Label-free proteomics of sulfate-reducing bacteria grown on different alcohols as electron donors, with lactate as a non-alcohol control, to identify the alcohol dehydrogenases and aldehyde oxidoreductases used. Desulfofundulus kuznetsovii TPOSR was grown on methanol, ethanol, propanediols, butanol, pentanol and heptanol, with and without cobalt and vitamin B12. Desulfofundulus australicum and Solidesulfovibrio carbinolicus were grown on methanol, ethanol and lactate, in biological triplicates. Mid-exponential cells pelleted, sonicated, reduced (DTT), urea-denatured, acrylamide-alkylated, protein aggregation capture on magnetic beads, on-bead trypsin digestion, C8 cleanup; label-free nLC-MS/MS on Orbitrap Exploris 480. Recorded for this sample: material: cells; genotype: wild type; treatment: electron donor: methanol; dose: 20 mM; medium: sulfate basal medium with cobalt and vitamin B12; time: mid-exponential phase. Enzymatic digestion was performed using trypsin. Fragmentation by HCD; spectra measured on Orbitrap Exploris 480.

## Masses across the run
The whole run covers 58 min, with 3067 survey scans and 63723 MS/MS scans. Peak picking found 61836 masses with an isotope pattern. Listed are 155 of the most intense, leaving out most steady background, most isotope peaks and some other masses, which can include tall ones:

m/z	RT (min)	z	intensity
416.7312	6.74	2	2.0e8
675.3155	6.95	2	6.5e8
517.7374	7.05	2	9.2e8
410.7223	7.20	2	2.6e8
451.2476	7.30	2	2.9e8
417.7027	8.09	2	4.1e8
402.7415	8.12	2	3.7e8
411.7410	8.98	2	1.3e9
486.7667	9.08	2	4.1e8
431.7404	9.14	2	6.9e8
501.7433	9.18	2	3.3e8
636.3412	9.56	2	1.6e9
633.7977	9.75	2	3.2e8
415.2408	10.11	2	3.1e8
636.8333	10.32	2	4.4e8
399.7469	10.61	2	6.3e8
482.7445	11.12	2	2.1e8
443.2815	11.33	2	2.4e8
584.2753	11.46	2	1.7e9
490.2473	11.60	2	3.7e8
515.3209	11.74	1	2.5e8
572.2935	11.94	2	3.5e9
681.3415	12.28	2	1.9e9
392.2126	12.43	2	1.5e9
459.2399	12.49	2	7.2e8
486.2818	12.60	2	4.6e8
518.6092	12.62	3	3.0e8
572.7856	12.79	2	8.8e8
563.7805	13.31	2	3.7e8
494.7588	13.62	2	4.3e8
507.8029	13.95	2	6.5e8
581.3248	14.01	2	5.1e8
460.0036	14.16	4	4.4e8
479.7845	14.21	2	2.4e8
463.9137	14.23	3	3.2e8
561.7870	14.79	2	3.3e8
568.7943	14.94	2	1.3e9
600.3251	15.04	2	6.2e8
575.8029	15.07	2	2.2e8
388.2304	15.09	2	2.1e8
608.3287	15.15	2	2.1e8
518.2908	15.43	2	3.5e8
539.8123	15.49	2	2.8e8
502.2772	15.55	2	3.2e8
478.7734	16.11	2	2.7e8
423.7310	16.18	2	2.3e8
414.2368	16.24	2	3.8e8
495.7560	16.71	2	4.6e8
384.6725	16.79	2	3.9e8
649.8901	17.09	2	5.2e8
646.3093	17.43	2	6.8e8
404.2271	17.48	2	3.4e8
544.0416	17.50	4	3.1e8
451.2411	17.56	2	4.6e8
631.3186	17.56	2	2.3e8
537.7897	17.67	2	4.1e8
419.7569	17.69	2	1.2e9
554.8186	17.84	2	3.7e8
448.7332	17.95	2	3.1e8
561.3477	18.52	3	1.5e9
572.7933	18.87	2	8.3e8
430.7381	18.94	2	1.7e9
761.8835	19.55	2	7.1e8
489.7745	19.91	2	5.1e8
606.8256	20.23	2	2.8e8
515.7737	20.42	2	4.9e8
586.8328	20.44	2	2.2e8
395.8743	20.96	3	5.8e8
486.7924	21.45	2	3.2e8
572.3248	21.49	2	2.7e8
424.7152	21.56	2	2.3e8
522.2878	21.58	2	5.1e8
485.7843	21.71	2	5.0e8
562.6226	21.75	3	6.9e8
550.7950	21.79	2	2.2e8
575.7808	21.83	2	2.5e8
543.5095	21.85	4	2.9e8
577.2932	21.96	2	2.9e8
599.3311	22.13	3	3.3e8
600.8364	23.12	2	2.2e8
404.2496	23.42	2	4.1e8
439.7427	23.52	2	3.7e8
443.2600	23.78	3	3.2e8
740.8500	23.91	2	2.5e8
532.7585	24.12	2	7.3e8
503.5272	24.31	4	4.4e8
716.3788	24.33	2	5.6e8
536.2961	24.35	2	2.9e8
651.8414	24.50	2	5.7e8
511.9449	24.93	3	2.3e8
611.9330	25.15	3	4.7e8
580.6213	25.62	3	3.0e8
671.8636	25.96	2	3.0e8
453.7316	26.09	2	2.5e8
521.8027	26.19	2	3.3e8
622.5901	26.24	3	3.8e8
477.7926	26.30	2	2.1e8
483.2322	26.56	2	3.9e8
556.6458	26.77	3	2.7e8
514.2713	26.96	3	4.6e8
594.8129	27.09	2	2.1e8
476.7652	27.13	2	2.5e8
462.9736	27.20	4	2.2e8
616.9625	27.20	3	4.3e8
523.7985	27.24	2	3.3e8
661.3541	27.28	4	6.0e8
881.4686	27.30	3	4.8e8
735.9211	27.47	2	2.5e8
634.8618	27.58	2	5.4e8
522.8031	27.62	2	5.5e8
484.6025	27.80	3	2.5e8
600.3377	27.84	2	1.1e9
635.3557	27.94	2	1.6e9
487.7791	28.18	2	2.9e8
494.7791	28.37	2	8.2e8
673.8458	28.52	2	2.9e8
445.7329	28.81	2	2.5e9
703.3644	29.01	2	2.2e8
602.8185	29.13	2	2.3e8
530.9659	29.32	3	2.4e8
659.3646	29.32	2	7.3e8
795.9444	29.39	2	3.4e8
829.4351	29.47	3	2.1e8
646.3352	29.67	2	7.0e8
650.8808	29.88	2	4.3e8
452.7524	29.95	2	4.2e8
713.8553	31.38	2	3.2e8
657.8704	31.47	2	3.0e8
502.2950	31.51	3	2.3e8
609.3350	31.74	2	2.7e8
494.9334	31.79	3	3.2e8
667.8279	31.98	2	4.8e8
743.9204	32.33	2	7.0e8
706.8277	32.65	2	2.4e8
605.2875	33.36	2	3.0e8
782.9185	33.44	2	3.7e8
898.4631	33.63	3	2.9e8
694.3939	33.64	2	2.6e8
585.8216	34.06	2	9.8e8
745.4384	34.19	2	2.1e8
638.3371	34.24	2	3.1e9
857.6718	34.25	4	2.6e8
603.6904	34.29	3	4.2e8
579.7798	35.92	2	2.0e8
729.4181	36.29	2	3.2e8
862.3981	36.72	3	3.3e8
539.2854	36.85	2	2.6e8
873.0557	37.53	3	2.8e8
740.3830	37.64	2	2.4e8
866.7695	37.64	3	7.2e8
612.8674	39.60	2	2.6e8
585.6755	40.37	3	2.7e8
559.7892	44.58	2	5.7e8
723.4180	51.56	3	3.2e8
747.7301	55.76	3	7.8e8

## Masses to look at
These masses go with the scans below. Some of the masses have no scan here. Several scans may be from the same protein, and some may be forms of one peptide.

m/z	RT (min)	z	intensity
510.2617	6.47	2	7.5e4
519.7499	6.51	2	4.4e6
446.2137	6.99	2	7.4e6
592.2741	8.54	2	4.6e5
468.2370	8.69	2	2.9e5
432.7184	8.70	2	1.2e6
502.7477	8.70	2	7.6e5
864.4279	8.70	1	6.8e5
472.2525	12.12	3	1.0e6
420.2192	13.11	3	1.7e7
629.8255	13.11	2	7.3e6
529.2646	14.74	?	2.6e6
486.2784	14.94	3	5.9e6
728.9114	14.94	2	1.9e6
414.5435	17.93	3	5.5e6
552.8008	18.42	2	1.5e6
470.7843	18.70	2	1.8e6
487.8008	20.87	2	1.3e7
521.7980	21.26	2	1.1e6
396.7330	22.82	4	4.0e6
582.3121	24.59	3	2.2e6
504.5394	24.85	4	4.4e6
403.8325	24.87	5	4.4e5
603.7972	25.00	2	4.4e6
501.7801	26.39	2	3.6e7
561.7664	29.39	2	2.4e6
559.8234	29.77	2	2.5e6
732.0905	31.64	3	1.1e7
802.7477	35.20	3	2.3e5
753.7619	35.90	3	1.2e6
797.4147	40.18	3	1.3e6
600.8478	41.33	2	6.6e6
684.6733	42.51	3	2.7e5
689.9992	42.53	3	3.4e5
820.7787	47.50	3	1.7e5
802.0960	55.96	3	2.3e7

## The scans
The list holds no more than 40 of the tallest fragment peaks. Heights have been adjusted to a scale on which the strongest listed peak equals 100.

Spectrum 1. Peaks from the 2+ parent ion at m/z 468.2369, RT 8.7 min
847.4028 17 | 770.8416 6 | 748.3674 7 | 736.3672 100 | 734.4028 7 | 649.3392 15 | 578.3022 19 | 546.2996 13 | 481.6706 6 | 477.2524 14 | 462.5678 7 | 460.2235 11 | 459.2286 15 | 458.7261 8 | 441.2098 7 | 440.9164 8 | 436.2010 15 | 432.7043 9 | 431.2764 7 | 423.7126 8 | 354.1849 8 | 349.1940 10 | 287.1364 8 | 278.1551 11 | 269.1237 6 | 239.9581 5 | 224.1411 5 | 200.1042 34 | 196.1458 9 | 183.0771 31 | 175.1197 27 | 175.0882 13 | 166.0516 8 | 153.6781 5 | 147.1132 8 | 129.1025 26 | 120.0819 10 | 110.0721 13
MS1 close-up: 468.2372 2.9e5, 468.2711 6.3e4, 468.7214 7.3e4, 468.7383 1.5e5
Peaks accounted for: {"129.10": "y1-H2O", "147.11": "y1", "183.08": "b2-NH3", "200.10": "b2", "269.12": "b3-H2O", "278.16": "y2", "287.14": "b3", "349.19": "y3", "423.71": "y9-H2O++", "441.21": "b5-H2O", "459.23": "b5", "460.22": "y5-NH3", "477.25": "y5", "578.30": "y6", "649.34": "y7", "736.37": "y8", "847.40": "y9-NH3"}
Suggested sequence: AQSATGAAMK
Assignment confidence: confident
Protein: Heterodisulfide reductase subunit A (C3Y92_17700, A0A4P6I4P8, Solidesulfovibrio carbinolicus)

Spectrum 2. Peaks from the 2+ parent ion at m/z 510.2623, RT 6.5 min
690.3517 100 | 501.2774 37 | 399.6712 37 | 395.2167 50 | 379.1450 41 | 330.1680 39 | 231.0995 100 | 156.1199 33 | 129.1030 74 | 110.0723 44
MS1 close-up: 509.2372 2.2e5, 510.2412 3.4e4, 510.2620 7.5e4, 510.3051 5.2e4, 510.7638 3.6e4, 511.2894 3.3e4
Peaks accounted for: {"129.10": "y1-H2O", "231.10": "b2", "330.17": "b3", "395.22": "y8++", "690.35": "y7"}
Suggested sequence: TEVAGDGSRK
Assignment confidence: possible
Protein: Rho termination protein (C3Y92_02105, A0A4P6HXV5, Solidesulfovibrio carbinolicus), if the peptide is right

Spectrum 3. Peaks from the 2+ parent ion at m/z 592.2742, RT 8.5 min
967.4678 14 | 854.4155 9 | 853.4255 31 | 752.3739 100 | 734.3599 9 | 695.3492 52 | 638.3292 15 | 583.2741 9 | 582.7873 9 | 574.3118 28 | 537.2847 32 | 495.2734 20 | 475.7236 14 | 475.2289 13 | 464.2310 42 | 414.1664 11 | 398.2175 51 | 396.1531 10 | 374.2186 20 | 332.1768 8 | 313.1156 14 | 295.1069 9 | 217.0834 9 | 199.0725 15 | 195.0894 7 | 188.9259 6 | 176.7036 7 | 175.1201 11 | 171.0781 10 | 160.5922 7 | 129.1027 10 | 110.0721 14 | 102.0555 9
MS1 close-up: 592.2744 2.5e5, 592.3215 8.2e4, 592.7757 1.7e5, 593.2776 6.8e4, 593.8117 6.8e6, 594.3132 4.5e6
Peaks accounted for: nothing assigned
Suggested sequence: no peptide assigned

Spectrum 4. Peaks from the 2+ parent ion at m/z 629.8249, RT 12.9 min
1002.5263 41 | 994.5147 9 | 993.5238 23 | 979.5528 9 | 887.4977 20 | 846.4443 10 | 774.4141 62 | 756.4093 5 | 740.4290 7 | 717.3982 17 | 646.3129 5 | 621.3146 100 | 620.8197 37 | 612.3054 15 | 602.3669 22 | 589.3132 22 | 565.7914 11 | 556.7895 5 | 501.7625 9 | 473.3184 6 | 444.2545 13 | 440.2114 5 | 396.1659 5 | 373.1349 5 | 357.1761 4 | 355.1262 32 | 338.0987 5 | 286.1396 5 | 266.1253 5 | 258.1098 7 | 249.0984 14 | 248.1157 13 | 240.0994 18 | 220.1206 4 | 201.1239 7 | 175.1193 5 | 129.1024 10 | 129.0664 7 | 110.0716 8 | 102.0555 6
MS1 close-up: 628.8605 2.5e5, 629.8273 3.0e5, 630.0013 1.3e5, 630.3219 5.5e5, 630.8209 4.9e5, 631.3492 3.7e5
Peaks accounted for: {"102.06": "E immonium", "110.07": "H immonium", "175.12": "y1", "248.12": "b2-H2O", "249.10": "b2-NH3", "266.13": "b2", "396.17": "b3-NH3", "556.79": "y9-H2O++", "565.79": "y9++", "589.31": "y5", "620.82": "parent-H2O++", "621.31": "parent-NH3++", "717.40": "y6", "846.44": "y7", "993.52": "y8"}
Suggested sequence: QHFEKPSVMR
Assignment confidence: confident
Protein: Small ribosomal subunit protein bS21 (rpsU, A0A4P6HKP4, Solidesulfovibrio carbinolicus)
Likely interfering peptide: EQDLGDEGLRK (2+, m/z 630.32): b2 258.11, b3 373.13, y4 473.32, y5 602.37, y7 774.41, y8 887.50, y9 1002.53

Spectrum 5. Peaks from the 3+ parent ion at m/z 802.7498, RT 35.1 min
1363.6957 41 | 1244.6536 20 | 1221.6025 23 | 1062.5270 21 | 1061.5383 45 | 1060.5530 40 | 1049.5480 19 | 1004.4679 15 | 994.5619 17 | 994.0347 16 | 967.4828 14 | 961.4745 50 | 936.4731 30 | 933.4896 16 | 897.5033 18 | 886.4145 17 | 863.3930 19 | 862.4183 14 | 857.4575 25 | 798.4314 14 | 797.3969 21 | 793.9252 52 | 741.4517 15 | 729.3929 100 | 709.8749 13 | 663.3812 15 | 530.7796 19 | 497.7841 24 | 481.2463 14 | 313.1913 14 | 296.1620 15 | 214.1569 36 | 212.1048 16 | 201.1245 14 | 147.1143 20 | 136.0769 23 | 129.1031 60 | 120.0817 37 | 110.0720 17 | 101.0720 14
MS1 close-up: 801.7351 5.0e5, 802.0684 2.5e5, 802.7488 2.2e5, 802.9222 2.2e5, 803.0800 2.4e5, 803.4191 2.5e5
Peaks accounted for: {"101.07": "Q immonium", "120.08": "F immonium", "481.25": "b8++", "530.78": "b9++", "729.39": "y7", "857.46": "y8", "862.42": "b7", "933.49": "a8", "961.47": "b8", "1060.55": "b9", "1244.65": "b11"}
Suggested sequence: SDNRFELVVLATGM[Oxidation]QPSIAGER
Assignment confidence: probable
Protein: Heterodisulfide reductase subunit A (C3Y92_17700, A0A4P6I4P8, Solidesulfovibrio carbinolicus)

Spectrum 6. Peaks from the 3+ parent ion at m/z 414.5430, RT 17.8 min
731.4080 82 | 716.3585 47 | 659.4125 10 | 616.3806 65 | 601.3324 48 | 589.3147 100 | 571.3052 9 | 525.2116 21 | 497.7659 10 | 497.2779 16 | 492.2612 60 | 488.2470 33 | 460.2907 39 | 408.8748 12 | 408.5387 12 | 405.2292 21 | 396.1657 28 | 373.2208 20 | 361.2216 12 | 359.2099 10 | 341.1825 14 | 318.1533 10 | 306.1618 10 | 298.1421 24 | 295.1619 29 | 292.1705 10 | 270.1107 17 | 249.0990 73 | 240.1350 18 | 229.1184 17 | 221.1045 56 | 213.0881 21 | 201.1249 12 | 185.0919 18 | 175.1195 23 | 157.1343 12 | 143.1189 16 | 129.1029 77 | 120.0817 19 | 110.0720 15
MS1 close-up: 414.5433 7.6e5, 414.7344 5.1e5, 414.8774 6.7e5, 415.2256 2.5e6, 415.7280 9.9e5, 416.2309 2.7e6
Against scan 4, this peptide measures about 17.03 Da lighter. Recurring here: scan 4's y1 and y5. Shifted by that mass: that scan's b2 to 249.10.
Peaks accounted for: {"110.07": "H immonium", "120.08": "F immonium", "175.12": "y1", "185.09": "internal PS", "221.10": "a2", "249.10": "b2", "295.16": "y5++", "306.16": "y2", "318.15": "b5-H2O++", "359.21": "y6++", "396.17": "b3", "405.23": "y3", "408.54": "parent-H2O+++", "408.87": "parent-H2O+++ M+1", "492.26": "y4", "525.21": "b4", "571.31": "y5-H2O", "589.31": "y5"}
Suggested sequence: [Gln->pyro-Glu]-QHFEKPSVMR
Assignment confidence: confident
Protein: Small ribosomal subunit protein bS21 (rpsU, A0A4P6HKP4, Solidesulfovibrio carbinolicus)

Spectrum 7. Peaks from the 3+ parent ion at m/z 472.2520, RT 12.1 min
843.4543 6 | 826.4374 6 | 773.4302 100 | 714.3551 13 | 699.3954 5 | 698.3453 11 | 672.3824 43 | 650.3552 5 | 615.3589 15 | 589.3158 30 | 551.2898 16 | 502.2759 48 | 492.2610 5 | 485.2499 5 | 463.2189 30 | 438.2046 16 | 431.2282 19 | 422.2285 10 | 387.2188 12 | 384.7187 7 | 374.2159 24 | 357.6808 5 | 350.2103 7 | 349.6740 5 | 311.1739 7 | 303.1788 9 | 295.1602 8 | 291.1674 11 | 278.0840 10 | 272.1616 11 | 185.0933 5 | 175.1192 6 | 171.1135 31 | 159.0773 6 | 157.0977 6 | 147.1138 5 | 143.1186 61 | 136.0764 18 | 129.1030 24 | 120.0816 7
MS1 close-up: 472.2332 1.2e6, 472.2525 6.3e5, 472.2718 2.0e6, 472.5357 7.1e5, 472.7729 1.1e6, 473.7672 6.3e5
Against scan 4, this peptide measures about 156.10 Da heavier. The peaks in common include scan 4's y1 and y5. Shifted by that mass: scan 4's b2 to 422.23 (b3 here).
Peaks accounted for: {"120.08": "F immonium", "175.12": "y1", "295.16": "y5++", "349.67": "b5++", "387.22": "y3-H2O", "422.23": "b3", "492.26": "y4", "551.29": "b4-H2O", "589.32": "y5", "698.35": "b5", "699.40": "y6-H2O", "826.44": "b6"}
Suggested sequence: RQHFEKPSVMR
Assignment confidence: confident
Protein: Small ribosomal subunit protein bS21 (rpsU, A0A4P6HKP4, Solidesulfovibrio carbinolicus)
Likely interfering peptide: AVTGIQAGAR (2+, m/z 472.27): b2 171.11, b3 272.16, y3 303.18, y4 374.22, y5 502.28, y6 615.36, y7 672.38, y8 773.43

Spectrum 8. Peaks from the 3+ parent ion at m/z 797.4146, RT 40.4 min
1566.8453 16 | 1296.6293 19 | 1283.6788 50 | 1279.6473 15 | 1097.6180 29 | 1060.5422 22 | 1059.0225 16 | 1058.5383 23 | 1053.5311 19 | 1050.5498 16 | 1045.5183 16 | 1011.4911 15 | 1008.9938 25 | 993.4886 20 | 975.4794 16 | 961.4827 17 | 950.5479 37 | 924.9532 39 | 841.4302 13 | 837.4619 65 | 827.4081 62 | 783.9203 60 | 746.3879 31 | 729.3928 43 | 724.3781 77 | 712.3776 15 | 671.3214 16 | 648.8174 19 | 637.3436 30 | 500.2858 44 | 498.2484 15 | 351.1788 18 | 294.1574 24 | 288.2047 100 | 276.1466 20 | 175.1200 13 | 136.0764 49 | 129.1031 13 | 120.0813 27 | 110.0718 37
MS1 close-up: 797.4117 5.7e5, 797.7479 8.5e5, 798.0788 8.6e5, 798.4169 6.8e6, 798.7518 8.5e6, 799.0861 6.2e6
Relative to scan 5, this peptide measures about 16.01 Da lighter. Shared peaks include scan 5's b8, b9 and y7.
Peaks accounted for: {"120.08": "F immonium", "175.12": "y1", "712.38": "y7-NH3", "729.39": "y7", "961.48": "b8", "1045.52": "y10", "1060.54": "b9"}
Suggested sequence: SDNRFELVVLATGMQPSIAGER
Assignment confidence: possible
Protein: Heterodisulfide reductase subunit A (C3Y92_17700, A0A4P6I4P8, Solidesulfovibrio carbinolicus), if the peptide is right

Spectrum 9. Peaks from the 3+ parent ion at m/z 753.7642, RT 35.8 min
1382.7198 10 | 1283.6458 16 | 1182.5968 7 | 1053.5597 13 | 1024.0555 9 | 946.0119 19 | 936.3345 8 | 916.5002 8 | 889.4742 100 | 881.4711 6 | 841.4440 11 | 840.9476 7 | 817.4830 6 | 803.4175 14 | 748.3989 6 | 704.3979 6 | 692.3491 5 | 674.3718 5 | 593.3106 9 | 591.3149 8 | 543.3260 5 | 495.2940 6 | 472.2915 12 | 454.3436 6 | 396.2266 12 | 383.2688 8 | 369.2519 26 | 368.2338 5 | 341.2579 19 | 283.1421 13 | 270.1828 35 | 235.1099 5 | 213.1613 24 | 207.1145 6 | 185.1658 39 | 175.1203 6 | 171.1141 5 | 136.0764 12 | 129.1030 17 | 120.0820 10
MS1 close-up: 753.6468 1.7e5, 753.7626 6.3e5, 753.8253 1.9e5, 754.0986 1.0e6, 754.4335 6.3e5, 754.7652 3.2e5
Peaks accounted for: {"171.11": "internal IG", "175.12": "y1", "185.17": "a2", "213.16": "b2", "270.18": "b3", "283.14": "internal PGQ", "341.26": "a4", "369.25": "b4", "383.27": "internal IGVI", "396.23": "internal IPGQ", "472.29": "y4", "495.29": "internal PGQIV", "543.33": "y5", "674.37": "y6", "748.40": "y13++", "803.42": "y7", "840.95": "y15++", "841.44": "y15++ M+1", "889.47": "y16++", "916.50": "y8", "946.01": "y17++", "1024.06": "y19++", "1053.56": "y9", "1182.60": "y10", "1283.65": "y11", "1382.72": "y12"}
Suggested sequence: VIGVIPGQIVTEHLEMAPTVR
Assignment confidence: confident
Protein: Adenine deaminase (ade, A0A4P6HQV5, Solidesulfovibrio carbinolicus)

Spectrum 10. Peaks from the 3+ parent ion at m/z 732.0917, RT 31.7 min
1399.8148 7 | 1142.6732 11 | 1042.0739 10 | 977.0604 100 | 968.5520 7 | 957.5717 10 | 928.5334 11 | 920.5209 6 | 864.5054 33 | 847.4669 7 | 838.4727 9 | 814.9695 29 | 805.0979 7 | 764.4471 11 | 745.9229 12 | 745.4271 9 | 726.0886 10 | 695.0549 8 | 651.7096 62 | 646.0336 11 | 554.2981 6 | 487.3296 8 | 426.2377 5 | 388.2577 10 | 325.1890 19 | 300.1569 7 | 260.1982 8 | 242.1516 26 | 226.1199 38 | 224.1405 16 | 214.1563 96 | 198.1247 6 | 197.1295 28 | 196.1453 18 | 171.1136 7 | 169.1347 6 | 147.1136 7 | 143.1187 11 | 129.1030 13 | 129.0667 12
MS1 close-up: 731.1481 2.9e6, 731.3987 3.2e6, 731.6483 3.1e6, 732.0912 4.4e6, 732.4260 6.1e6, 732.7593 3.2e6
Peaks accounted for: {"129.07": "internal GA", "129.10": "y1-H2O", "143.12": "internal GL-CO", "147.11": "y1", "171.11": "internal GL", "198.12": "internal PQ-CO", "214.16": "a2", "224.14": "b2-H2O", "226.12": "internal PQ", "242.15": "b2", "260.20": "y2", "325.19": "internal PQV", "388.26": "y3", "426.24": "internal PQVT", "487.33": "y4", "554.30": "internal PQVTGA", "651.71": "y19+++", "726.09": "parent-H2O+++", "764.45": "y15++", "814.97": "y16++", "864.51": "y17++", "928.53": "y18++", "957.57": "y8", "968.55": "y19-NH3++", "977.06": "y19++", "1399.81": "y13"}
Suggested sequence: QIPQVTGASGLGKDELLVQIK
Assignment confidence: confident
Protein: Rho termination protein (C3Y92_02105, A0A4P6HXV5, Solidesulfovibrio carbinolicus)

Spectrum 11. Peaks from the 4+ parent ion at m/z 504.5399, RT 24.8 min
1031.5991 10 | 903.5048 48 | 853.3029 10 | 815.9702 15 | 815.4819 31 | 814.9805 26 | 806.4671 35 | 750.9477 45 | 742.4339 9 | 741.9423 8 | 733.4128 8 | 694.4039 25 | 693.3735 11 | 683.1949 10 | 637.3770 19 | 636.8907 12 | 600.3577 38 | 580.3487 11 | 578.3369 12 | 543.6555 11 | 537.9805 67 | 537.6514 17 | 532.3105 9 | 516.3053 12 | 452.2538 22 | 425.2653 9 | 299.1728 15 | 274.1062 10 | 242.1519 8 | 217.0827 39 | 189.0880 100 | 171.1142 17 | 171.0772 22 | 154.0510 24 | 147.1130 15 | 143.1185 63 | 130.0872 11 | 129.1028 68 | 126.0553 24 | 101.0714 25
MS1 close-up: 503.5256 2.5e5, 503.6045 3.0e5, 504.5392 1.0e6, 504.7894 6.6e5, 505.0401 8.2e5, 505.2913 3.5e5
Peaks accounted for: {"101.07": "Q immonium", "129.10": "y1-H2O", "130.09": "y1-NH3", "143.12": "internal GL-CO", "147.11": "y1", "171.11": "internal GL", "189.09": "a2", "217.08": "b2", "242.15": "internal LQ", "274.11": "b3", "299.17": "internal GLQ", "452.25": "y8++", "516.31": "y9++", "543.66": "y14+++", "578.34": "y5", "580.35": "y10++", "600.36": "y16+++", "636.89": "y11++", "693.37": "y6", "694.40": "y12++", "741.94": "y13-H2O++", "742.43": "y13-NH3++", "750.95": "y13++", "806.47": "y14-NH3++", "814.98": "y14++", "815.48": "y14++ M+1", "903.50": "y8", "1031.60": "y9"}
Suggested sequence: SEGLQLDLKKPLDKMTAK
Assignment confidence: confident
Protein: Rho termination protein (C3Y92_02105, A0A4P6HXV5, Solidesulfovibrio carbinolicus)

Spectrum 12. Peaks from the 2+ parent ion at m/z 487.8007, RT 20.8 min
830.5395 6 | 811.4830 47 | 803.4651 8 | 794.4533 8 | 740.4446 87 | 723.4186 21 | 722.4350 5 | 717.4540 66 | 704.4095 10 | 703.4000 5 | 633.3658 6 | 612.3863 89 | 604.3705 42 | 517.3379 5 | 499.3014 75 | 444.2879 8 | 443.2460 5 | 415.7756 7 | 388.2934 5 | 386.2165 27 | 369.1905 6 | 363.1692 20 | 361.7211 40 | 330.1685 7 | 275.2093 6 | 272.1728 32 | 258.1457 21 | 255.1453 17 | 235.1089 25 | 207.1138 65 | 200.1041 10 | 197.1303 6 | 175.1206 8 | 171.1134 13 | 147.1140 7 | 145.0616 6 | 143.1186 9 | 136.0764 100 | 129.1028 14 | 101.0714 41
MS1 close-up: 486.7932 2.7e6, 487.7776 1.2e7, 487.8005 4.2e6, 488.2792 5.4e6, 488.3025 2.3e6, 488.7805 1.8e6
Peaks accounted for: {"129.10": "y1-H2O", "145.06": "b2", "147.11": "y1", "258.15": "b3", "275.21": "y2", "388.29": "y3", "415.78": "y7++", "444.29": "y8++", "517.34": "y4", "604.37": "y5", "717.45": "y6", "830.54": "y7"}
Suggested sequence: SGILSELKK
Assignment confidence: confident
Protein: Small ribosomal subunit protein bS21 (rpsU, A0A4P6HKP4, Solidesulfovibrio carbinolicus)
Likely interfering peptide: YAQLLNPR (2+, m/z 487.78): y1 175.12, b2 235.11, y2 272.17, b3 363.17, y3 386.22, y4 499.30, y5 612.39, y6 740.44, y7 811.48

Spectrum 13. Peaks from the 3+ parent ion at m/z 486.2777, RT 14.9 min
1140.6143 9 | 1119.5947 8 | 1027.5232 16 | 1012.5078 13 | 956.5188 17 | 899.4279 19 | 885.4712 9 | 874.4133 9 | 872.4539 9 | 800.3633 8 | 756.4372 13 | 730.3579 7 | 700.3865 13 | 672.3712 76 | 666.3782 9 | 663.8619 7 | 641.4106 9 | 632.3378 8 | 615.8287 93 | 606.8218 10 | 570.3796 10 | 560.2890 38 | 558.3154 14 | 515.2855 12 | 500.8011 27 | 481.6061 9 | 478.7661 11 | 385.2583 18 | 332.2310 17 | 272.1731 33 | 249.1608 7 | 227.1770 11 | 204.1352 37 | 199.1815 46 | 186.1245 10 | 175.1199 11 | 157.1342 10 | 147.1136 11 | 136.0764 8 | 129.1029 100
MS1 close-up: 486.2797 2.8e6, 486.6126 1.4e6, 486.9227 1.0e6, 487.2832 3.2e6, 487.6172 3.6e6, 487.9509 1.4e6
Peaks accounted for: {"129.10": "y1-H2O", "147.11": "y1", "186.12": "y2-H2O", "199.18": "a2", "204.14": "y2", "227.18": "b2", "332.23": "y3", "500.80": "y9++", "558.32": "y10++", "606.82": "y11-H2O++", "615.83": "y11++", "663.86": "y12-NH3++", "672.37": "y12++"}
Suggested sequence: ILDDDRINAVKGK
Assignment confidence: confident
Protein: Heterodisulfide reductase subunit A (C3Y92_17700, A0A4P6I4P8, Solidesulfovibrio carbinolicus)

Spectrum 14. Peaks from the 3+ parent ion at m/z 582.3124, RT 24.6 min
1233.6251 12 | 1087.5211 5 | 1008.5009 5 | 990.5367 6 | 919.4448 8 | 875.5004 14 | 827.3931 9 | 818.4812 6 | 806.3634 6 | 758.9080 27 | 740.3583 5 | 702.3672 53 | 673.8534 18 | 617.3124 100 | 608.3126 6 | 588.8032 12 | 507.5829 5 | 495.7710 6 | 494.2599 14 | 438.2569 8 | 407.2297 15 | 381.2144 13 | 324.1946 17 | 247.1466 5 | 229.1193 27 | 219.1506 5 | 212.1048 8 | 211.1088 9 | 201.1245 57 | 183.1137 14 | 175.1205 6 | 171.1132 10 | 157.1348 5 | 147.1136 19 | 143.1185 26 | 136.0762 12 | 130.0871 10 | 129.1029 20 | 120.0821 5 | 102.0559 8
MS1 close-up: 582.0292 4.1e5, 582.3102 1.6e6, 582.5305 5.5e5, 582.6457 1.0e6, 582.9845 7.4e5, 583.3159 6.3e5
Peaks accounted for: {"102.06": "a1", "129.10": "y1-H2O", "130.09": "y1-NH3", "136.08": "Y immonium", "143.12": "internal LG-CO", "147.11": "y1", "171.11": "internal LG", "201.12": "a2", "211.11": "b2-H2O", "229.12": "b2", "324.19": "b3-H2O", "381.21": "b4-H2O", "407.23": "y3", "438.26": "y8++", "494.26": "y4", "495.77": "y9++", "588.80": "y11++", "608.31": "y12-H2O++", "617.31": "y12++", "673.85": "y13++", "702.37": "y14++", "758.91": "y15++", "818.48": "y7", "875.50": "y8", "990.54": "y9", "1233.63": "y12"}
Suggested sequence: EVLGIGGEDGPKVSPYK
Assignment confidence: confident
Protein: Rho termination protein (C3Y92_02105, A0A4P6HXV5, Solidesulfovibrio carbinolicus)

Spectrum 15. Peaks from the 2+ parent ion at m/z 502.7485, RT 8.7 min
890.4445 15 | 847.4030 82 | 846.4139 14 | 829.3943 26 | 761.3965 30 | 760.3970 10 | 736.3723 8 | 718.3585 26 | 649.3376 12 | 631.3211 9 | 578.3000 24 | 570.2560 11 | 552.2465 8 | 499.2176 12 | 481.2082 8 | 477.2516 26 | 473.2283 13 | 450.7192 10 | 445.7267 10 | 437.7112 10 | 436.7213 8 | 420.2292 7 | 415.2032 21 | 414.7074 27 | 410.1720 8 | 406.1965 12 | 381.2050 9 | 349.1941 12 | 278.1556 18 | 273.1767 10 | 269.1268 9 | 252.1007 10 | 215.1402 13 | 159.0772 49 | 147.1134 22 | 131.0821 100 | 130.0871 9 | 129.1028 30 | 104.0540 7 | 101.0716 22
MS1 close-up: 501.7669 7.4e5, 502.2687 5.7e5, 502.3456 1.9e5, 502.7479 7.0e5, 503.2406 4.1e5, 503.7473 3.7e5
Against scan 1, the neutral mass is about 69.02 Da heavier. The two peak together, so the shorter may have broken off the longer in the ion source. Recurring here: scan 1's y1, y2, y3, y5, y6 and y7.
Peaks accounted for: {"101.07": "Q immonium", "104.05": "M immonium", "129.10": "y1-H2O", "130.09": "y1-NH3", "131.08": "a2", "147.11": "y1", "159.08": "b2", "269.13": "b3-H2O", "278.16": "y2", "349.19": "y3", "410.17": "b5-NH3", "414.71": "y9-H2O++", "415.20": "y9-NH3++", "420.23": "y4", "450.72": "y10-NH3++", "477.25": "y5", "578.30": "y6", "631.32": "y7-H2O", "649.34": "y7", "718.36": "y8", "829.39": "y9-NH3", "846.41": "y9"}
Suggested sequence: SAQS[Dehydrated]ATGAAMK
Assignment confidence: likely
Next best: S[Dehydrated]AQSATGAAMK (unlikely)
Protein: Heterodisulfide reductase subunit A (C3Y92_17700, A0A4P6I4P8, Solidesulfovibrio carbinolicus), if the peptide is right

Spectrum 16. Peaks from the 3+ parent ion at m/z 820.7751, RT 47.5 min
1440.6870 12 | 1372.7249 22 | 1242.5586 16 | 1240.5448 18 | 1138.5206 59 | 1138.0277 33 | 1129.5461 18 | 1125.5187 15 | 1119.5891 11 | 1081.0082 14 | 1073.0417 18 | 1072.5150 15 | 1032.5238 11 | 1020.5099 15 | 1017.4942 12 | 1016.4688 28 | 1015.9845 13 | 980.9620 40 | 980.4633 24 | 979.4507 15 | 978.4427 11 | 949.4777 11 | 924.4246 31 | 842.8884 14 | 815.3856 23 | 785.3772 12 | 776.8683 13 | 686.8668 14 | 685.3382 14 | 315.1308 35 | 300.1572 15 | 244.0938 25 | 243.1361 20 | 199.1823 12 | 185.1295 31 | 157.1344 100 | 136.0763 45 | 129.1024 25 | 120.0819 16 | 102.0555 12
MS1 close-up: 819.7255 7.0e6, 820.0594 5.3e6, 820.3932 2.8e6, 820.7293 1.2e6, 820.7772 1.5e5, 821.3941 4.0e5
Peaks accounted for: {"102.06": "E immonium", "120.08": "F immonium", "129.10": "y1-H2O", "199.18": "a2", "686.87": "y13++", "949.48": "y8", "1020.51": "y9", "1032.52": "y19++", "1119.59": "y10", "1372.72": "y13"}
Suggested sequence: ILGLAEVMNFPGVVAGDETMLRK
Assignment confidence: possible
Protein: Adenine deaminase (ade, A0A4P6HQV5, Solidesulfovibrio carbinolicus), if the peptide is right

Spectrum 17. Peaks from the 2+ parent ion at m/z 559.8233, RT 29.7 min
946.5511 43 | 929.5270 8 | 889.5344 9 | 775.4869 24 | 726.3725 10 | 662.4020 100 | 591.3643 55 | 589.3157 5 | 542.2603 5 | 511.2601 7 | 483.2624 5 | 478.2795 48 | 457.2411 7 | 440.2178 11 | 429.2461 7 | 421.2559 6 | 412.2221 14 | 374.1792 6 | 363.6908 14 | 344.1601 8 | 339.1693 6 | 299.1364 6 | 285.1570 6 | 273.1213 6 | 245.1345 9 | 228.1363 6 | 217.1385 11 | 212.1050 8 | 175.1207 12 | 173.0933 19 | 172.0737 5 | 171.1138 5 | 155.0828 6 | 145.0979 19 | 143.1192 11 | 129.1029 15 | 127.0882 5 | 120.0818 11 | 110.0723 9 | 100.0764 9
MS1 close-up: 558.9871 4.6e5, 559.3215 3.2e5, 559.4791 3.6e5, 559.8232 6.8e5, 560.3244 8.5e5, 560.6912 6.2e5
Peaks accounted for: {"120.08": "F immonium", "143.12": "internal LG-CO", "145.10": "a2", "155.08": "b2-H2O", "171.11": "internal LG", "172.07": "internal GN", "173.09": "b2", "175.12": "y1", "212.11": "b3-H2O", "228.14": "internal NL", "273.12": "internal TGN", "285.16": "internal GNL", "344.16": "b4", "421.26": "y3", "429.25": "a5", "440.22": "b5-NH3", "457.24": "b5", "478.28": "y4", "511.26": "b6-NH3", "591.36": "y5", "662.40": "y6", "775.49": "y7", "889.53": "y8", "929.53": "y9-NH3", "946.55": "y9"}
Suggested sequence: ATGNLALGFVR
Assignment confidence: confident
Protein: Adenine deaminase (ade, A0A4P6HQV5, Solidesulfovibrio carbinolicus)

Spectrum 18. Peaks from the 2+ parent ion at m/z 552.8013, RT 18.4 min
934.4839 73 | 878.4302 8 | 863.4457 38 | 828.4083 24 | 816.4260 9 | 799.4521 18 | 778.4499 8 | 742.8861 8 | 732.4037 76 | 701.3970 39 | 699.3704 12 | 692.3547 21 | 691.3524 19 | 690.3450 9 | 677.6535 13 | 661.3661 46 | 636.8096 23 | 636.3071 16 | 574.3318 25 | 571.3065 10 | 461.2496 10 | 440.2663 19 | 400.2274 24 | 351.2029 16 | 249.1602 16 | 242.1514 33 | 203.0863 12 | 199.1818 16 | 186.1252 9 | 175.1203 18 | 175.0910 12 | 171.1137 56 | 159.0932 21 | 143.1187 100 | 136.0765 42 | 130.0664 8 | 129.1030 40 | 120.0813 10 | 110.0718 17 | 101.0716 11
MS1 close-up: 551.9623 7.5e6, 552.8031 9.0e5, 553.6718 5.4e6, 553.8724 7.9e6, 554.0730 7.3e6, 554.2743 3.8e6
Peaks accounted for: {"143.12": "a2", "171.11": "b2", "175.09": "internal AM-CO", "175.12": "y1", "203.09": "internal AM", "242.15": "b3", "461.25": "y4", "574.33": "y5", "661.37": "y6", "732.40": "y7", "863.45": "y8", "934.48": "y9"}
Suggested sequence: AVAMASLNTAR
Assignment confidence: confident
Protein: Adenine deaminase (ade, A0A4P6HQV5, Solidesulfovibrio carbinolicus)

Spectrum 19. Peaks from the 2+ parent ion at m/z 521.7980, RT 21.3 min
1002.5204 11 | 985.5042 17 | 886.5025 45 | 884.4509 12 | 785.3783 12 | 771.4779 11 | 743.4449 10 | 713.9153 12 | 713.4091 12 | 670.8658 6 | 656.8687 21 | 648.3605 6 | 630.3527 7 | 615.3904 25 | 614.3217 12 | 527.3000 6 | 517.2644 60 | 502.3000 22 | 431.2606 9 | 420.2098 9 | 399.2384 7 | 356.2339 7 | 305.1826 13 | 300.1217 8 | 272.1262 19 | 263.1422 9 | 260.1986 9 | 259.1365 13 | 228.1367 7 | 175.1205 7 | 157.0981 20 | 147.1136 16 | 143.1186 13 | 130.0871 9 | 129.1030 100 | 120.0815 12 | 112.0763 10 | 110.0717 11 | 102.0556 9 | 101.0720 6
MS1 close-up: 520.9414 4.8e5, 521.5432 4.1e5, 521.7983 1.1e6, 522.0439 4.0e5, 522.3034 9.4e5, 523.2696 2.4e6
Peaks accounted for: {"101.07": "Q immonium", "102.06": "E immonium", "129.10": "y1-H2O", "130.09": "y1-NH3", "143.12": "a2", "147.11": "y1", "228.14": "b3", "399.24": "y8-H2O++", "431.26": "y4", "502.30": "y5", "615.39": "y6"}
Suggested sequence: GIGAELAQGVK
Assignment confidence: probable
Protein: Aldehyde ferredoxin oxidoreductase (GFC01_00170, A0A6N7IM69, Desulfofundulus thermobenzoicus)
Likely interfering peptide: RLEQEEVTKGGIIIPDSAK (4+, m/z 521.54): y3 305.18, y4 420.21, y5 517.26, b4 527.30, y6 630.35, b6 785.38, b7 884.45, b8 985.50

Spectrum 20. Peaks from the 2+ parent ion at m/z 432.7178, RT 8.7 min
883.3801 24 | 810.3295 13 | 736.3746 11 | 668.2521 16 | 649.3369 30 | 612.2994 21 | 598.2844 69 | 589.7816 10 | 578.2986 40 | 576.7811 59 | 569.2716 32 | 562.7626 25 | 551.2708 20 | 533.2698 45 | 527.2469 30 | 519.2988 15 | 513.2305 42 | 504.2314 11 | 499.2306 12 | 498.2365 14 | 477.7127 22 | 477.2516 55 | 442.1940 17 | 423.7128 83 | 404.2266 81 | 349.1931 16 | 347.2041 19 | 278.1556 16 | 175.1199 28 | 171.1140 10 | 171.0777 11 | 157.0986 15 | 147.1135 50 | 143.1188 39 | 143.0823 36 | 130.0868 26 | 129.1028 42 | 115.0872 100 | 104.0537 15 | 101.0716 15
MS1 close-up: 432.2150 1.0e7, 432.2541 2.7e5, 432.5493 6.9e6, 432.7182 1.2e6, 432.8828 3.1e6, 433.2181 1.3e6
Relative to scan 1, this peptide measures about 71.04 Da lighter. The two peak together, so the shorter may have broken off the longer in the ion source. The peaks in common include scan 1's y1, y2, y3, y5, y6, y7 and y8.
Peaks accounted for: {"101.07": "a1", "104.05": "M immonium", "129.10": "y1-H2O", "130.09": "y1-NH3", "147.11": "y1", "278.16": "y2", "349.19": "y3", "423.71": "parent-H2O++", "477.25": "y5", "498.24": "b6-H2O", "569.27": "b7-H2O", "578.30": "y6", "649.34": "y7", "736.37": "y8"}
Suggested sequence: QSATGAAMK
Assignment confidence: confident
Protein: Heterodisulfide reductase subunit A (C3Y92_17700, A0A4P6I4P8, Solidesulfovibrio carbinolicus)

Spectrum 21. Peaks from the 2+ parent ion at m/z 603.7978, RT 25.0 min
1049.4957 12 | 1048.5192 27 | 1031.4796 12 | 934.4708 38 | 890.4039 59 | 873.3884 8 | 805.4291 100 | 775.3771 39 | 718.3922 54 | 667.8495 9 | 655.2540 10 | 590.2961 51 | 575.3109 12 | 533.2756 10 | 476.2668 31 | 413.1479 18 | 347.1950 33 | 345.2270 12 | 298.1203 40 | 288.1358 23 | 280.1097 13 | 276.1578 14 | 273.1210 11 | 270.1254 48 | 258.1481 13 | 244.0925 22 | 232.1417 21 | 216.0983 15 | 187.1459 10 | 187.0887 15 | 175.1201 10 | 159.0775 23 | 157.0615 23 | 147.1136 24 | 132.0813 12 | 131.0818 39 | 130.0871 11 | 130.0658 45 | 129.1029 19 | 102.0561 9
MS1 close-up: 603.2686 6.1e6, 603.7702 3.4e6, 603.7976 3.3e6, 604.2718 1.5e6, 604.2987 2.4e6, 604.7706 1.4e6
Peaks accounted for: {"102.06": "E immonium", "131.08": "a2", "159.08": "b2", "175.12": "y1", "232.14": "y2", "273.12": "b3", "345.23": "y3", "476.27": "y4", "718.39": "y6", "805.43": "y7", "934.47": "y8", "1031.48": "y9-NH3", "1048.52": "y9"}
Suggested sequence: SANESLEMLGR
Assignment confidence: confident
Protein: Adenine deaminase (ade, A0A4P6HQV5, Solidesulfovibrio carbinolicus)
Likely interfering peptide: EWDGQGWAEK (2+, m/z 603.27): y1 147.11, y2 276.16, y3 347.20, y4 533.28, y5 590.30, y7 775.38, y8 890.40

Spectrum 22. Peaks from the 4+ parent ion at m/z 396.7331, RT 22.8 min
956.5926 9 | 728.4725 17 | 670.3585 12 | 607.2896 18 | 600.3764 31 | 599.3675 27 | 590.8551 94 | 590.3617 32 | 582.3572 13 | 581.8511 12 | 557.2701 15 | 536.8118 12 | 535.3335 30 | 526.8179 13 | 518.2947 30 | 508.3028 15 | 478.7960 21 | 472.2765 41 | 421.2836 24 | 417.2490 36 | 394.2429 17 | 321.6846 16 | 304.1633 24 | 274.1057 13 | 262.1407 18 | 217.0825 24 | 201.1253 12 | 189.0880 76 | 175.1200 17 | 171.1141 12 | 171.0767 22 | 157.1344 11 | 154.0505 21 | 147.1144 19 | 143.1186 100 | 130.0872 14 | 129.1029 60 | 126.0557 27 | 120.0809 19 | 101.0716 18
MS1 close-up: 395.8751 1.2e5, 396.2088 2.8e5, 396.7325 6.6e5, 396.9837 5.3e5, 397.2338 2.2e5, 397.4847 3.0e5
Compared with scan 11, the neutral mass is about 431.23 Da lighter. Recurring here: that scan's b2, b3 and y1. Moved by the same mass, divided by the ion's charge: that scan's y6 to 262.14 (y2 here), y8 to 472.28 (y4 here), y9 to 600.38 (y5 here), y11++ to 421.28 (y7++ here), y12++ to 478.80 (y8++ here).
Peaks accounted for: {"101.07": "Q immonium", "129.10": "y1-H2O", "130.09": "y1-NH3", "143.12": "internal GL-CO", "147.11": "y1", "171.11": "internal GL", "189.09": "a2", "217.08": "b2", "262.14": "y2", "274.11": "b3", "421.28": "y7++", "472.28": "y4", "478.80": "y8++", "526.82": "y9-NH3++", "535.33": "y9++", "582.36": "y5-H2O", "590.36": "y10-H2O++", "590.86": "y10-NH3++", "599.37": "y10++", "600.38": "y5", "728.47": "y6", "956.59": "y8"}
Suggested sequence: SEGLQLDLKKPLDK
Assignment confidence: confident
Protein: Rho termination protein (C3Y92_02105, A0A4P6HXV5, Solidesulfovibrio carbinolicus)

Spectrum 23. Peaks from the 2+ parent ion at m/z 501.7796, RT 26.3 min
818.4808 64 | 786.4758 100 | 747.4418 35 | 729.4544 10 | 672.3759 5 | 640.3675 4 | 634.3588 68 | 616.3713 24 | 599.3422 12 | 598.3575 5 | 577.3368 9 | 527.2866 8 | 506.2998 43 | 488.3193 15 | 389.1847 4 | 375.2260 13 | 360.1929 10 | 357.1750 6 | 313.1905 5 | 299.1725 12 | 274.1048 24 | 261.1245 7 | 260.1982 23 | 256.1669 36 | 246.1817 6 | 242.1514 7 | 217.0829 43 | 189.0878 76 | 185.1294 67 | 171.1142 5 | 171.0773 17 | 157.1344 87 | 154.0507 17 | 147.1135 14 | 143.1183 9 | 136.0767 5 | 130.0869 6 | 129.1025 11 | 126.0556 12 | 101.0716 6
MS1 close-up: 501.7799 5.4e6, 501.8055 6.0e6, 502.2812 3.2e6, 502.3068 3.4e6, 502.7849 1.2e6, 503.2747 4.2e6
Relative to scan 22, the neutral mass is about 581.36 Da lighter. The peaks in common include scan 22's b2, b3 and y1. Moved by the same mass: scan 22's y8 to 375.23 (y3 here).
Peaks accounted for: {"101.07": "Q immonium", "129.10": "y1-H2O", "130.09": "y1-NH3", "147.11": "y1", "189.09": "a2", "217.08": "b2", "260.20": "y2", "274.10": "b3", "299.17": "internal GLQ", "375.23": "y3", "598.36": "y5-H2O", "599.34": "y5-NH3", "616.37": "y5", "729.45": "y6", "786.48": "y7"}
Suggested sequence: SEGLQLDLK
Assignment confidence: confident
Protein: Rho termination protein (C3Y92_02105, A0A4P6HXV5, Solidesulfovibrio carbinolicus)
Likely interfering peptide: ALALGAPYVK (2+, m/z 501.80): b2 185.13, y2 246.18, b3 256.17, y4 506.30, y5 577.34, y6 634.36, y7 747.44, y8 818.48

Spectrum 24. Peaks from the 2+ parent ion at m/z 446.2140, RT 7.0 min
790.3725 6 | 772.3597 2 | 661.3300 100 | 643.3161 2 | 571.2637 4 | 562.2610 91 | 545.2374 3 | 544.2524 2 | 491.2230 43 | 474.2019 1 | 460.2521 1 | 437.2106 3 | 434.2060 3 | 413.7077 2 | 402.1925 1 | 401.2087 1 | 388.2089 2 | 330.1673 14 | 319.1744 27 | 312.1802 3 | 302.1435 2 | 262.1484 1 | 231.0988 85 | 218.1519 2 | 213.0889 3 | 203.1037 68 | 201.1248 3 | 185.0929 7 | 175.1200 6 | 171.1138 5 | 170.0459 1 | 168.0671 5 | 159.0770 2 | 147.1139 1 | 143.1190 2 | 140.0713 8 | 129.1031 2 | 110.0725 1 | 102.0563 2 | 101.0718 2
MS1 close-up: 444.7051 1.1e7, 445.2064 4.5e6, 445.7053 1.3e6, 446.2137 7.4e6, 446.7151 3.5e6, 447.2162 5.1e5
Peaks accounted for: {"102.06": "E immonium", "143.12": "internal VA-CO", "171.11": "internal VA", "175.12": "y1", "203.10": "a2", "213.09": "b2-H2O", "231.10": "b2", "319.17": "y3", "330.17": "b3", "401.21": "b4", "434.21": "y4", "437.21": "parent-H2O++", "474.20": "y5-NH3", "491.22": "y5", "544.25": "y6-H2O", "545.24": "y6-NH3", "562.26": "y6", "643.32": "y7-H2O", "661.33": "y7", "772.36": "y8-H2O", "790.37": "y8"}
Suggested sequence: TEVAGDGSR
Assignment confidence: confident
Protein: Rho termination protein (C3Y92_02105, A0A4P6HXV5, Solidesulfovibrio carbinolicus)

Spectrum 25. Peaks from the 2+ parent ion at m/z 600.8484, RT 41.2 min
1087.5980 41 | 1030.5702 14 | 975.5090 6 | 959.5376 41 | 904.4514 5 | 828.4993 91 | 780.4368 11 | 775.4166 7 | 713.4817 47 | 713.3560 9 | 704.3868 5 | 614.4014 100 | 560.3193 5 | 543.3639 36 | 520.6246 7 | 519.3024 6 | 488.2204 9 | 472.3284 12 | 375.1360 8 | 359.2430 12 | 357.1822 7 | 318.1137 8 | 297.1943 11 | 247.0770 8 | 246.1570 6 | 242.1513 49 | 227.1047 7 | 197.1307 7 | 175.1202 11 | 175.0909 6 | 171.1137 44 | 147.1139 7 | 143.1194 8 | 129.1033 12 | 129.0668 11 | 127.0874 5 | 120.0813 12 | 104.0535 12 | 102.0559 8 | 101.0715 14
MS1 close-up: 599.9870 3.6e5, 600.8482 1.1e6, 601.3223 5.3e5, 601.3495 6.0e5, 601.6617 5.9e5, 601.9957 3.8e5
Peaks accounted for: {"101.07": "internal GA-CO", "104.05": "M immonium", "129.07": "internal GA", "143.12": "a2", "171.11": "b2", "175.12": "y1", "242.15": "b3", "246.16": "y2", "247.08": "internal MD", "318.11": "internal AMD", "359.24": "y3", "375.14": "internal GAMD", "472.33": "y4", "488.22": "b5", "543.36": "y5", "614.40": "y6", "828.50": "y8", "959.54": "y9", "1030.57": "y10", "1087.60": "y11"}
Suggested sequence: LGAMDVAALLAR
Assignment confidence: confident
Protein: Adenine deaminase (ade, A0A4P6HQV5, Solidesulfovibrio carbinolicus)

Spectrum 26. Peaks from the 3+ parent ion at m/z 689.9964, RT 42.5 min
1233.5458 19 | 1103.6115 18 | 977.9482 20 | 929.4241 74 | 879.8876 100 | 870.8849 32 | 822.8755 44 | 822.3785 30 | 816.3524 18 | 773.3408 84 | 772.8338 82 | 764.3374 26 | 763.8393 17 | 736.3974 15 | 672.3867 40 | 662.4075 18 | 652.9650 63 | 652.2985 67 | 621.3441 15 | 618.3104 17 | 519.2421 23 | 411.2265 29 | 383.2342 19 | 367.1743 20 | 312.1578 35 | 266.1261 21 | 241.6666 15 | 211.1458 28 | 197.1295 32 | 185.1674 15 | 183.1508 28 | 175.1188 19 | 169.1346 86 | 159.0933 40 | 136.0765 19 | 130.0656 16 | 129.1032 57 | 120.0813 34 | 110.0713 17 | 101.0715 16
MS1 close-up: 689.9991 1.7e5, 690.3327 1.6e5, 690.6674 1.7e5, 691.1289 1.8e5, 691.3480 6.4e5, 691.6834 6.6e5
Peaks accounted for: {"120.08": "F immonium", "129.10": "y1-H2O", "130.07": "y2-NH3++", "183.15": "a2", "211.15": "b2", "312.16": "internal PVD", "411.23": "internal PVDV", "519.24": "y5", "618.31": "y6", "652.30": "y18+++", "763.84": "y14-H2O++", "764.34": "y14-NH3++", "772.83": "y14++", "773.34": "y14++ M+1", "822.38": "y15++", "822.88": "y15++ M+1", "870.88": "y16-H2O++", "879.89": "y16++", "929.42": "y17++", "977.95": "y18++"}
Suggested sequence: LPVDVPVDEMGFIVGGEEK, carrying a calcium ion in place of two protons (+37.947 Da) at an undetermined site
Assignment confidence: possible
Protein: Heterodisulfide reductase subunit A (C3Y92_17700, A0A4P6I4P8, Solidesulfovibrio carbinolicus), if the peptide is right

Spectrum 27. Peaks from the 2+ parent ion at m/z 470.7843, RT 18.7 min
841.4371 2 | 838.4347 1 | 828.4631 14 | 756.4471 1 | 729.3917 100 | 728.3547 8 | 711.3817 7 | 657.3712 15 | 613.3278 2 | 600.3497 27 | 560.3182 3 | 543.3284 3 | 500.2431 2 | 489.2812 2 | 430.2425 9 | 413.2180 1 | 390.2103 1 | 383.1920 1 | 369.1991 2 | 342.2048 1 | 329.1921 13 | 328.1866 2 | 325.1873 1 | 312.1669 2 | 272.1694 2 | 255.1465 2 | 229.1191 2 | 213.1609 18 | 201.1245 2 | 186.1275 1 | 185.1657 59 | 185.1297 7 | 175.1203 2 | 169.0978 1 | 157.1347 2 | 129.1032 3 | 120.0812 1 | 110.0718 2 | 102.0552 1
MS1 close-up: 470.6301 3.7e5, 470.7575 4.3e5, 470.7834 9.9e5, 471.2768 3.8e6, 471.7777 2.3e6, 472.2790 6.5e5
Peaks accounted for: {"157.13": "a2", "175.12": "y1", "185.13": "b2", "329.19": "y6++", "390.21": "y3", "489.28": "y4", "560.32": "y5", "657.37": "y6", "756.45": "y7"}
Suggested sequence: LAVPAVSQR
Assignment confidence: probable
Protein: Adenine deaminase (ade, A0A4P6HQV5, Solidesulfovibrio carbinolicus)
Likely interfering peptide: VLDIMHGR (2+, m/z 470.76): b2 213.16, b3 328.19, y3 369.20, y4 500.24, y5 613.33, y6 728.35, y7 841.44

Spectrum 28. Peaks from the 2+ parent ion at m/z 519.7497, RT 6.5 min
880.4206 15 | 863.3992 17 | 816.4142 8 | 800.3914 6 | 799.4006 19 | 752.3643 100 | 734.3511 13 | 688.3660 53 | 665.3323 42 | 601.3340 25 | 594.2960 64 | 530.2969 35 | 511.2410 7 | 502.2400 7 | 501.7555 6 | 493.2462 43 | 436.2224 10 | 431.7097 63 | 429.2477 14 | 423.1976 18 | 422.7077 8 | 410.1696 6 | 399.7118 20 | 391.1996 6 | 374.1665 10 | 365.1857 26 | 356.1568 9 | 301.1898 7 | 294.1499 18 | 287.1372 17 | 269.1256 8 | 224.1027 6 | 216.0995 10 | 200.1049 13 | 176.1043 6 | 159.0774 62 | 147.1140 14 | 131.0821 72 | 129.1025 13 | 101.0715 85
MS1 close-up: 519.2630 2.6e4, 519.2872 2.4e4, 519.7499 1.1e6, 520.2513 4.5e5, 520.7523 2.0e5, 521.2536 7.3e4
Peaks accounted for: {"101.07": "Q immonium", "129.10": "y1-H2O", "131.08": "a2", "147.11": "y1", "159.08": "b2", "200.10": "internal AQ", "216.10": "internal QS", "269.13": "b3-H2O", "287.14": "b3", "294.15": "y2", "301.19": "y3-CH4SO", "356.16": "b4-H2O", "365.19": "y3", "374.17": "b4", "429.25": "y5-CH4SO", "431.71": "y9-H2O++", "436.22": "y4", "493.25": "y5", "511.24": "parent-NH3++", "530.30": "y6-CH4SO", "594.30": "y6", "601.33": "y7-CH4SO", "665.33": "y7", "688.37": "y8-CH4SO", "734.35": "y8-H2O", "752.36": "y8", "863.40": "y9-NH3", "880.42": "y9"}
Suggested sequence: SAQSATGAAM[Oxidation]K
Assignment confidence: confident
Protein: Heterodisulfide reductase subunit A (C3Y92_17700, A0A4P6I4P8, Solidesulfovibrio carbinolicus)

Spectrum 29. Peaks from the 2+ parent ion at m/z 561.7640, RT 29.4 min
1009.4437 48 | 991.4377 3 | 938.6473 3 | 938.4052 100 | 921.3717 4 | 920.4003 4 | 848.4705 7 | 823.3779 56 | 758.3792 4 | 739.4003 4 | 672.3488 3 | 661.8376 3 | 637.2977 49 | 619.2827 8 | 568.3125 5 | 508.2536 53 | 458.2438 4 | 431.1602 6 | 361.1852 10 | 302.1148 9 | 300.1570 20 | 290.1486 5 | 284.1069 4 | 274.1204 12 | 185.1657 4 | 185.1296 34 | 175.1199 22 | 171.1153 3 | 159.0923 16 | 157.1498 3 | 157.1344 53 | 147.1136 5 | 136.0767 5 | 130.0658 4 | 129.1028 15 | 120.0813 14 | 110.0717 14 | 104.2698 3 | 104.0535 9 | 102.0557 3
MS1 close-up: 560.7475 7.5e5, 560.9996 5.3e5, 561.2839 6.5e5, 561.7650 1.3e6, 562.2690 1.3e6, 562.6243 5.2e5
Peaks accounted for: {"102.06": "E immonium", "120.08": "F immonium", "157.13": "a2", "159.09": "W immonium", "175.12": "y1", "185.13": "b2", "274.12": "internal DW-CO", "290.15": "y2", "300.16": "b3", "302.11": "internal DW", "361.19": "y3", "431.16": "internal DWE", "508.25": "y4", "619.28": "y5-H2O", "637.30": "y5", "823.38": "y6", "920.40": "y7-H2O", "921.37": "y7-NH3", "938.41": "y7", "991.44": "y8-H2O", "1009.44": "y8"}
Suggested sequence: LADWEFADR
Assignment confidence: probable
Protein: Adenine deaminase (ade, A0A4P6HQV5, Solidesulfovibrio carbinolicus)

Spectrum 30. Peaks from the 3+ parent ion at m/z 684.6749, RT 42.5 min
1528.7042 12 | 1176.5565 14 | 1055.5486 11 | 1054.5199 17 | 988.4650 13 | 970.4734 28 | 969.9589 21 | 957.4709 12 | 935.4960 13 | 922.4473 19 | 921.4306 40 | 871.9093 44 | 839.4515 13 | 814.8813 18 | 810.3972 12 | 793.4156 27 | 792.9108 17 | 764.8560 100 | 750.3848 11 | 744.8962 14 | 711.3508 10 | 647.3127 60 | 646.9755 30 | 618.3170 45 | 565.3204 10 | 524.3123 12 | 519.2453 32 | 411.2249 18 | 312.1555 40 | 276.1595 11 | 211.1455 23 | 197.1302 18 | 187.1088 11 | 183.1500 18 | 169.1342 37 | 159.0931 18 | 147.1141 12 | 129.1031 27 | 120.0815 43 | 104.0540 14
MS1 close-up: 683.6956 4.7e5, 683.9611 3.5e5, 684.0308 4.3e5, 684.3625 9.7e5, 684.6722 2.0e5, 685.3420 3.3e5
Peaks accounted for: {"104.05": "M immonium", "120.08": "F immonium", "129.10": "y1-H2O", "147.11": "y1", "169.13": "internal PV-CO", "183.15": "a2", "197.13": "internal PV", "211.15": "b2", "276.16": "y2", "312.16": "internal PVD", "411.22": "internal PVDV", "519.25": "y5", "524.31": "b5", "618.32": "y6", "764.86": "y14++", "871.91": "y16++", "921.43": "y17++", "935.50": "y9", "969.96": "y18++", "1528.70": "y14"}
Suggested sequence: LPVDVPVDEMGFIVGGEEK with a sodium ion in place of a proton (+21.982 Da); the site is not settled
Assignment confidence: probable
Protein: Heterodisulfide reductase subunit A (C3Y92_17700, A0A4P6I4P8, Solidesulfovibrio carbinolicus)

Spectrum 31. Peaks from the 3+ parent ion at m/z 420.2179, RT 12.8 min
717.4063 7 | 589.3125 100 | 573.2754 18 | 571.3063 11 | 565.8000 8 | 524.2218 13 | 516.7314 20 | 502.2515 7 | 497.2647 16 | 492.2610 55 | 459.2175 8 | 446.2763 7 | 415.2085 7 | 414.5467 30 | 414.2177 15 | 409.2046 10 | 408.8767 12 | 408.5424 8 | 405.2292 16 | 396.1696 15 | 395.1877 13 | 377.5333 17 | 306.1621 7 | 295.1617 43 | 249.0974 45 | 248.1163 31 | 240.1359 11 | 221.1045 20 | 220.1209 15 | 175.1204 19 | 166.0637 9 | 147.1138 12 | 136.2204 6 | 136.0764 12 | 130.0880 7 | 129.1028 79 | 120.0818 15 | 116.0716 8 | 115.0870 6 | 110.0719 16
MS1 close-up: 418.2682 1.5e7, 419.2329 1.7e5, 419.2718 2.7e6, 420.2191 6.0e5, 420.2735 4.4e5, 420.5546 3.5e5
The same neutral mass as scan 4, at another charge and at about the same time. Shared peaks include scan 4's y1, y5, y6 and y9++.
Peaks accounted for: {"110.07": "H immonium", "120.08": "F immonium", "175.12": "y1", "248.12": "b2-H2O", "249.10": "b2-NH3", "295.16": "y5++", "306.16": "y2", "377.53": "y9+++", "395.19": "b3-H2O", "396.17": "b3-NH3", "405.23": "y3", "414.22": "parent-H2O+++", "414.55": "parent-NH3+++", "415.21": "y7-NH3++", "492.26": "y4", "497.26": "y8++", "524.22": "b4-H2O", "565.80": "y9++", "571.31": "y5-H2O", "589.31": "y5", "717.41": "y6"}
Suggested sequence: QHFEKPSVMR
Assignment confidence: confident
Protein: Small ribosomal subunit protein bS21 (rpsU, A0A4P6HKP4, Solidesulfovibrio carbinolicus)

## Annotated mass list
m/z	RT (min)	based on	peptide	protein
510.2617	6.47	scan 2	TEVAGDGSRK (uncertain)	Rho termination protein (A0A4P6HXV5), if the peptide is right
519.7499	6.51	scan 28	SAQSATGAAM[Oxidation]K	Heterodisulfide reductase subunit A (A0A4P6I4P8)
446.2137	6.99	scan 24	TEVAGDGSR	Rho termination protein (A0A4P6HXV5)
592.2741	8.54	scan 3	unknown	-
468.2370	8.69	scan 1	AQSATGAAMK	Heterodisulfide reductase subunit A (A0A4P6I4P8)
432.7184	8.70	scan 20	QSATGAAMK	Heterodisulfide reductase subunit A (A0A4P6I4P8)
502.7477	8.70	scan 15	SAQS[Dehydrated]ATGAAMK (uncertain)	Heterodisulfide reductase subunit A (A0A4P6I4P8), if the peptide is right
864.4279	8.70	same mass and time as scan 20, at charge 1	QSATGAAMK	Heterodisulfide reductase subunit A (A0A4P6I4P8)
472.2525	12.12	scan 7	RQHFEKPSVMR	rpsU
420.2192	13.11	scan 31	QHFEKPSVMR	rpsU
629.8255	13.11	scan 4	QHFEKPSVMR	rpsU
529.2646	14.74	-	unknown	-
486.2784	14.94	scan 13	ILDDDRINAVKGK	Heterodisulfide reductase subunit A (A0A4P6I4P8)
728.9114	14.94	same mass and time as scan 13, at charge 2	ILDDDRINAVKGK	Heterodisulfide reductase subunit A (A0A4P6I4P8)
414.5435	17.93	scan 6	[Gln->pyro-Glu]-QHFEKPSVMR	rpsU
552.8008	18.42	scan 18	AVAMASLNTAR	ade
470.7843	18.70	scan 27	LAVPAVSQR	ade
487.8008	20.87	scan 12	SGILSELKK	rpsU
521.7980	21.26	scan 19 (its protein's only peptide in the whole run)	GIGAELAQGVK	Aldehyde ferredoxin oxidoreductase (A0A6N7IM69) (rests on one peptide)
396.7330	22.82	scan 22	SEGLQLDLKKPLDK	Rho termination protein (A0A4P6HXV5)
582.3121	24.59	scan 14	EVLGIGGEDGPKVSPYK	Rho termination protein (A0A4P6HXV5)
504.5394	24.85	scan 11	SEGLQLDLKKPLDKMTAK	Rho termination protein (A0A4P6HXV5)
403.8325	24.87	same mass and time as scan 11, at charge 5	SEGLQLDLKKPLDKMTAK	Rho termination protein (A0A4P6HXV5)
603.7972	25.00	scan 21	SANESLEMLGR	ade
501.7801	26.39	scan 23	SEGLQLDLK	Rho termination protein (A0A4P6HXV5)
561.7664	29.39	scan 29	LADWEFADR	ade
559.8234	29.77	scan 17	ATGNLALGFVR	ade
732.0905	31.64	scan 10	QIPQVTGASGLGKDELLVQIK	Rho termination protein (A0A4P6HXV5)
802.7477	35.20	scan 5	SDNRFELVVLATGM[Oxidation]QPSIAGER	Heterodisulfide reductase subunit A (A0A4P6I4P8)
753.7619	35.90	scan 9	VIGVIPGQIVTEHLEMAPTVR	ade
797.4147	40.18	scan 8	SDNRFELVVLATGMQPSIAGER (uncertain)	Heterodisulfide reductase subunit A (A0A4P6I4P8), if the peptide is right
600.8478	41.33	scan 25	LGAMDVAALLAR	ade
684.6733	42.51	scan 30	LPVDVPVDEMGFIVGGEEK, carrying a sodium ion in place of a proton (+21.982 Da) at an undetermined site	Heterodisulfide reductase subunit A (A0A4P6I4P8)
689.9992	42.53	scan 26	LPVDVPVDEMGFIVGGEEK + a calcium ion in place of two protons (+37.947 Da) (site open) (only a guess)	Heterodisulfide reductase subunit A (A0A4P6I4P8), if the peptide is right
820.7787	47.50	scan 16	ILGLAEVMNFPGVVAGDETMLRK (uncertain)	ade, if the peptide is right
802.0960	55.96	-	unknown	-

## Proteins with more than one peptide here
- Scans 1, 5, 13, 20, 28 and 30: 6 peptides of Heterodisulfide reductase subunit A (C3Y92_17700, A0A4P6I4P8, Solidesulfovibrio carbinolicus). These scans cover residues 300-312, 338-378 and 395-405 of its 413 residues. Scans 8, 15 and 26 may belong here too.
- Scans 4, 6, 7, 12 and 31: 3 peptides of Small ribosomal subunit protein bS21 (rpsU, A0A4P6HKP4, Solidesulfovibrio carbinolicus). These scans cover residues 26-45 of its 66 residues.
- Scans 9, 17, 18, 21, 25, 27 and 29: 7 peptides of Adenine deaminase (ade, A0A4P6HQV5, Solidesulfovibrio carbinolicus). These scans cover residues 2-12, 154-165, 304-314, 353-361, 381-389, 392-412 and 435-445 of its 578 residues. Scan 16 may belong here too.
- Scans 10, 11, 14, 22, 23 and 24: 6 peptides of Rho termination protein (C3Y92_02105, A0A4P6HXV5, Solidesulfovibrio carbinolicus). These scans cover residues 2-19, 28-65 and 83-91 of its 114 residues. Scan 2 may belong here too.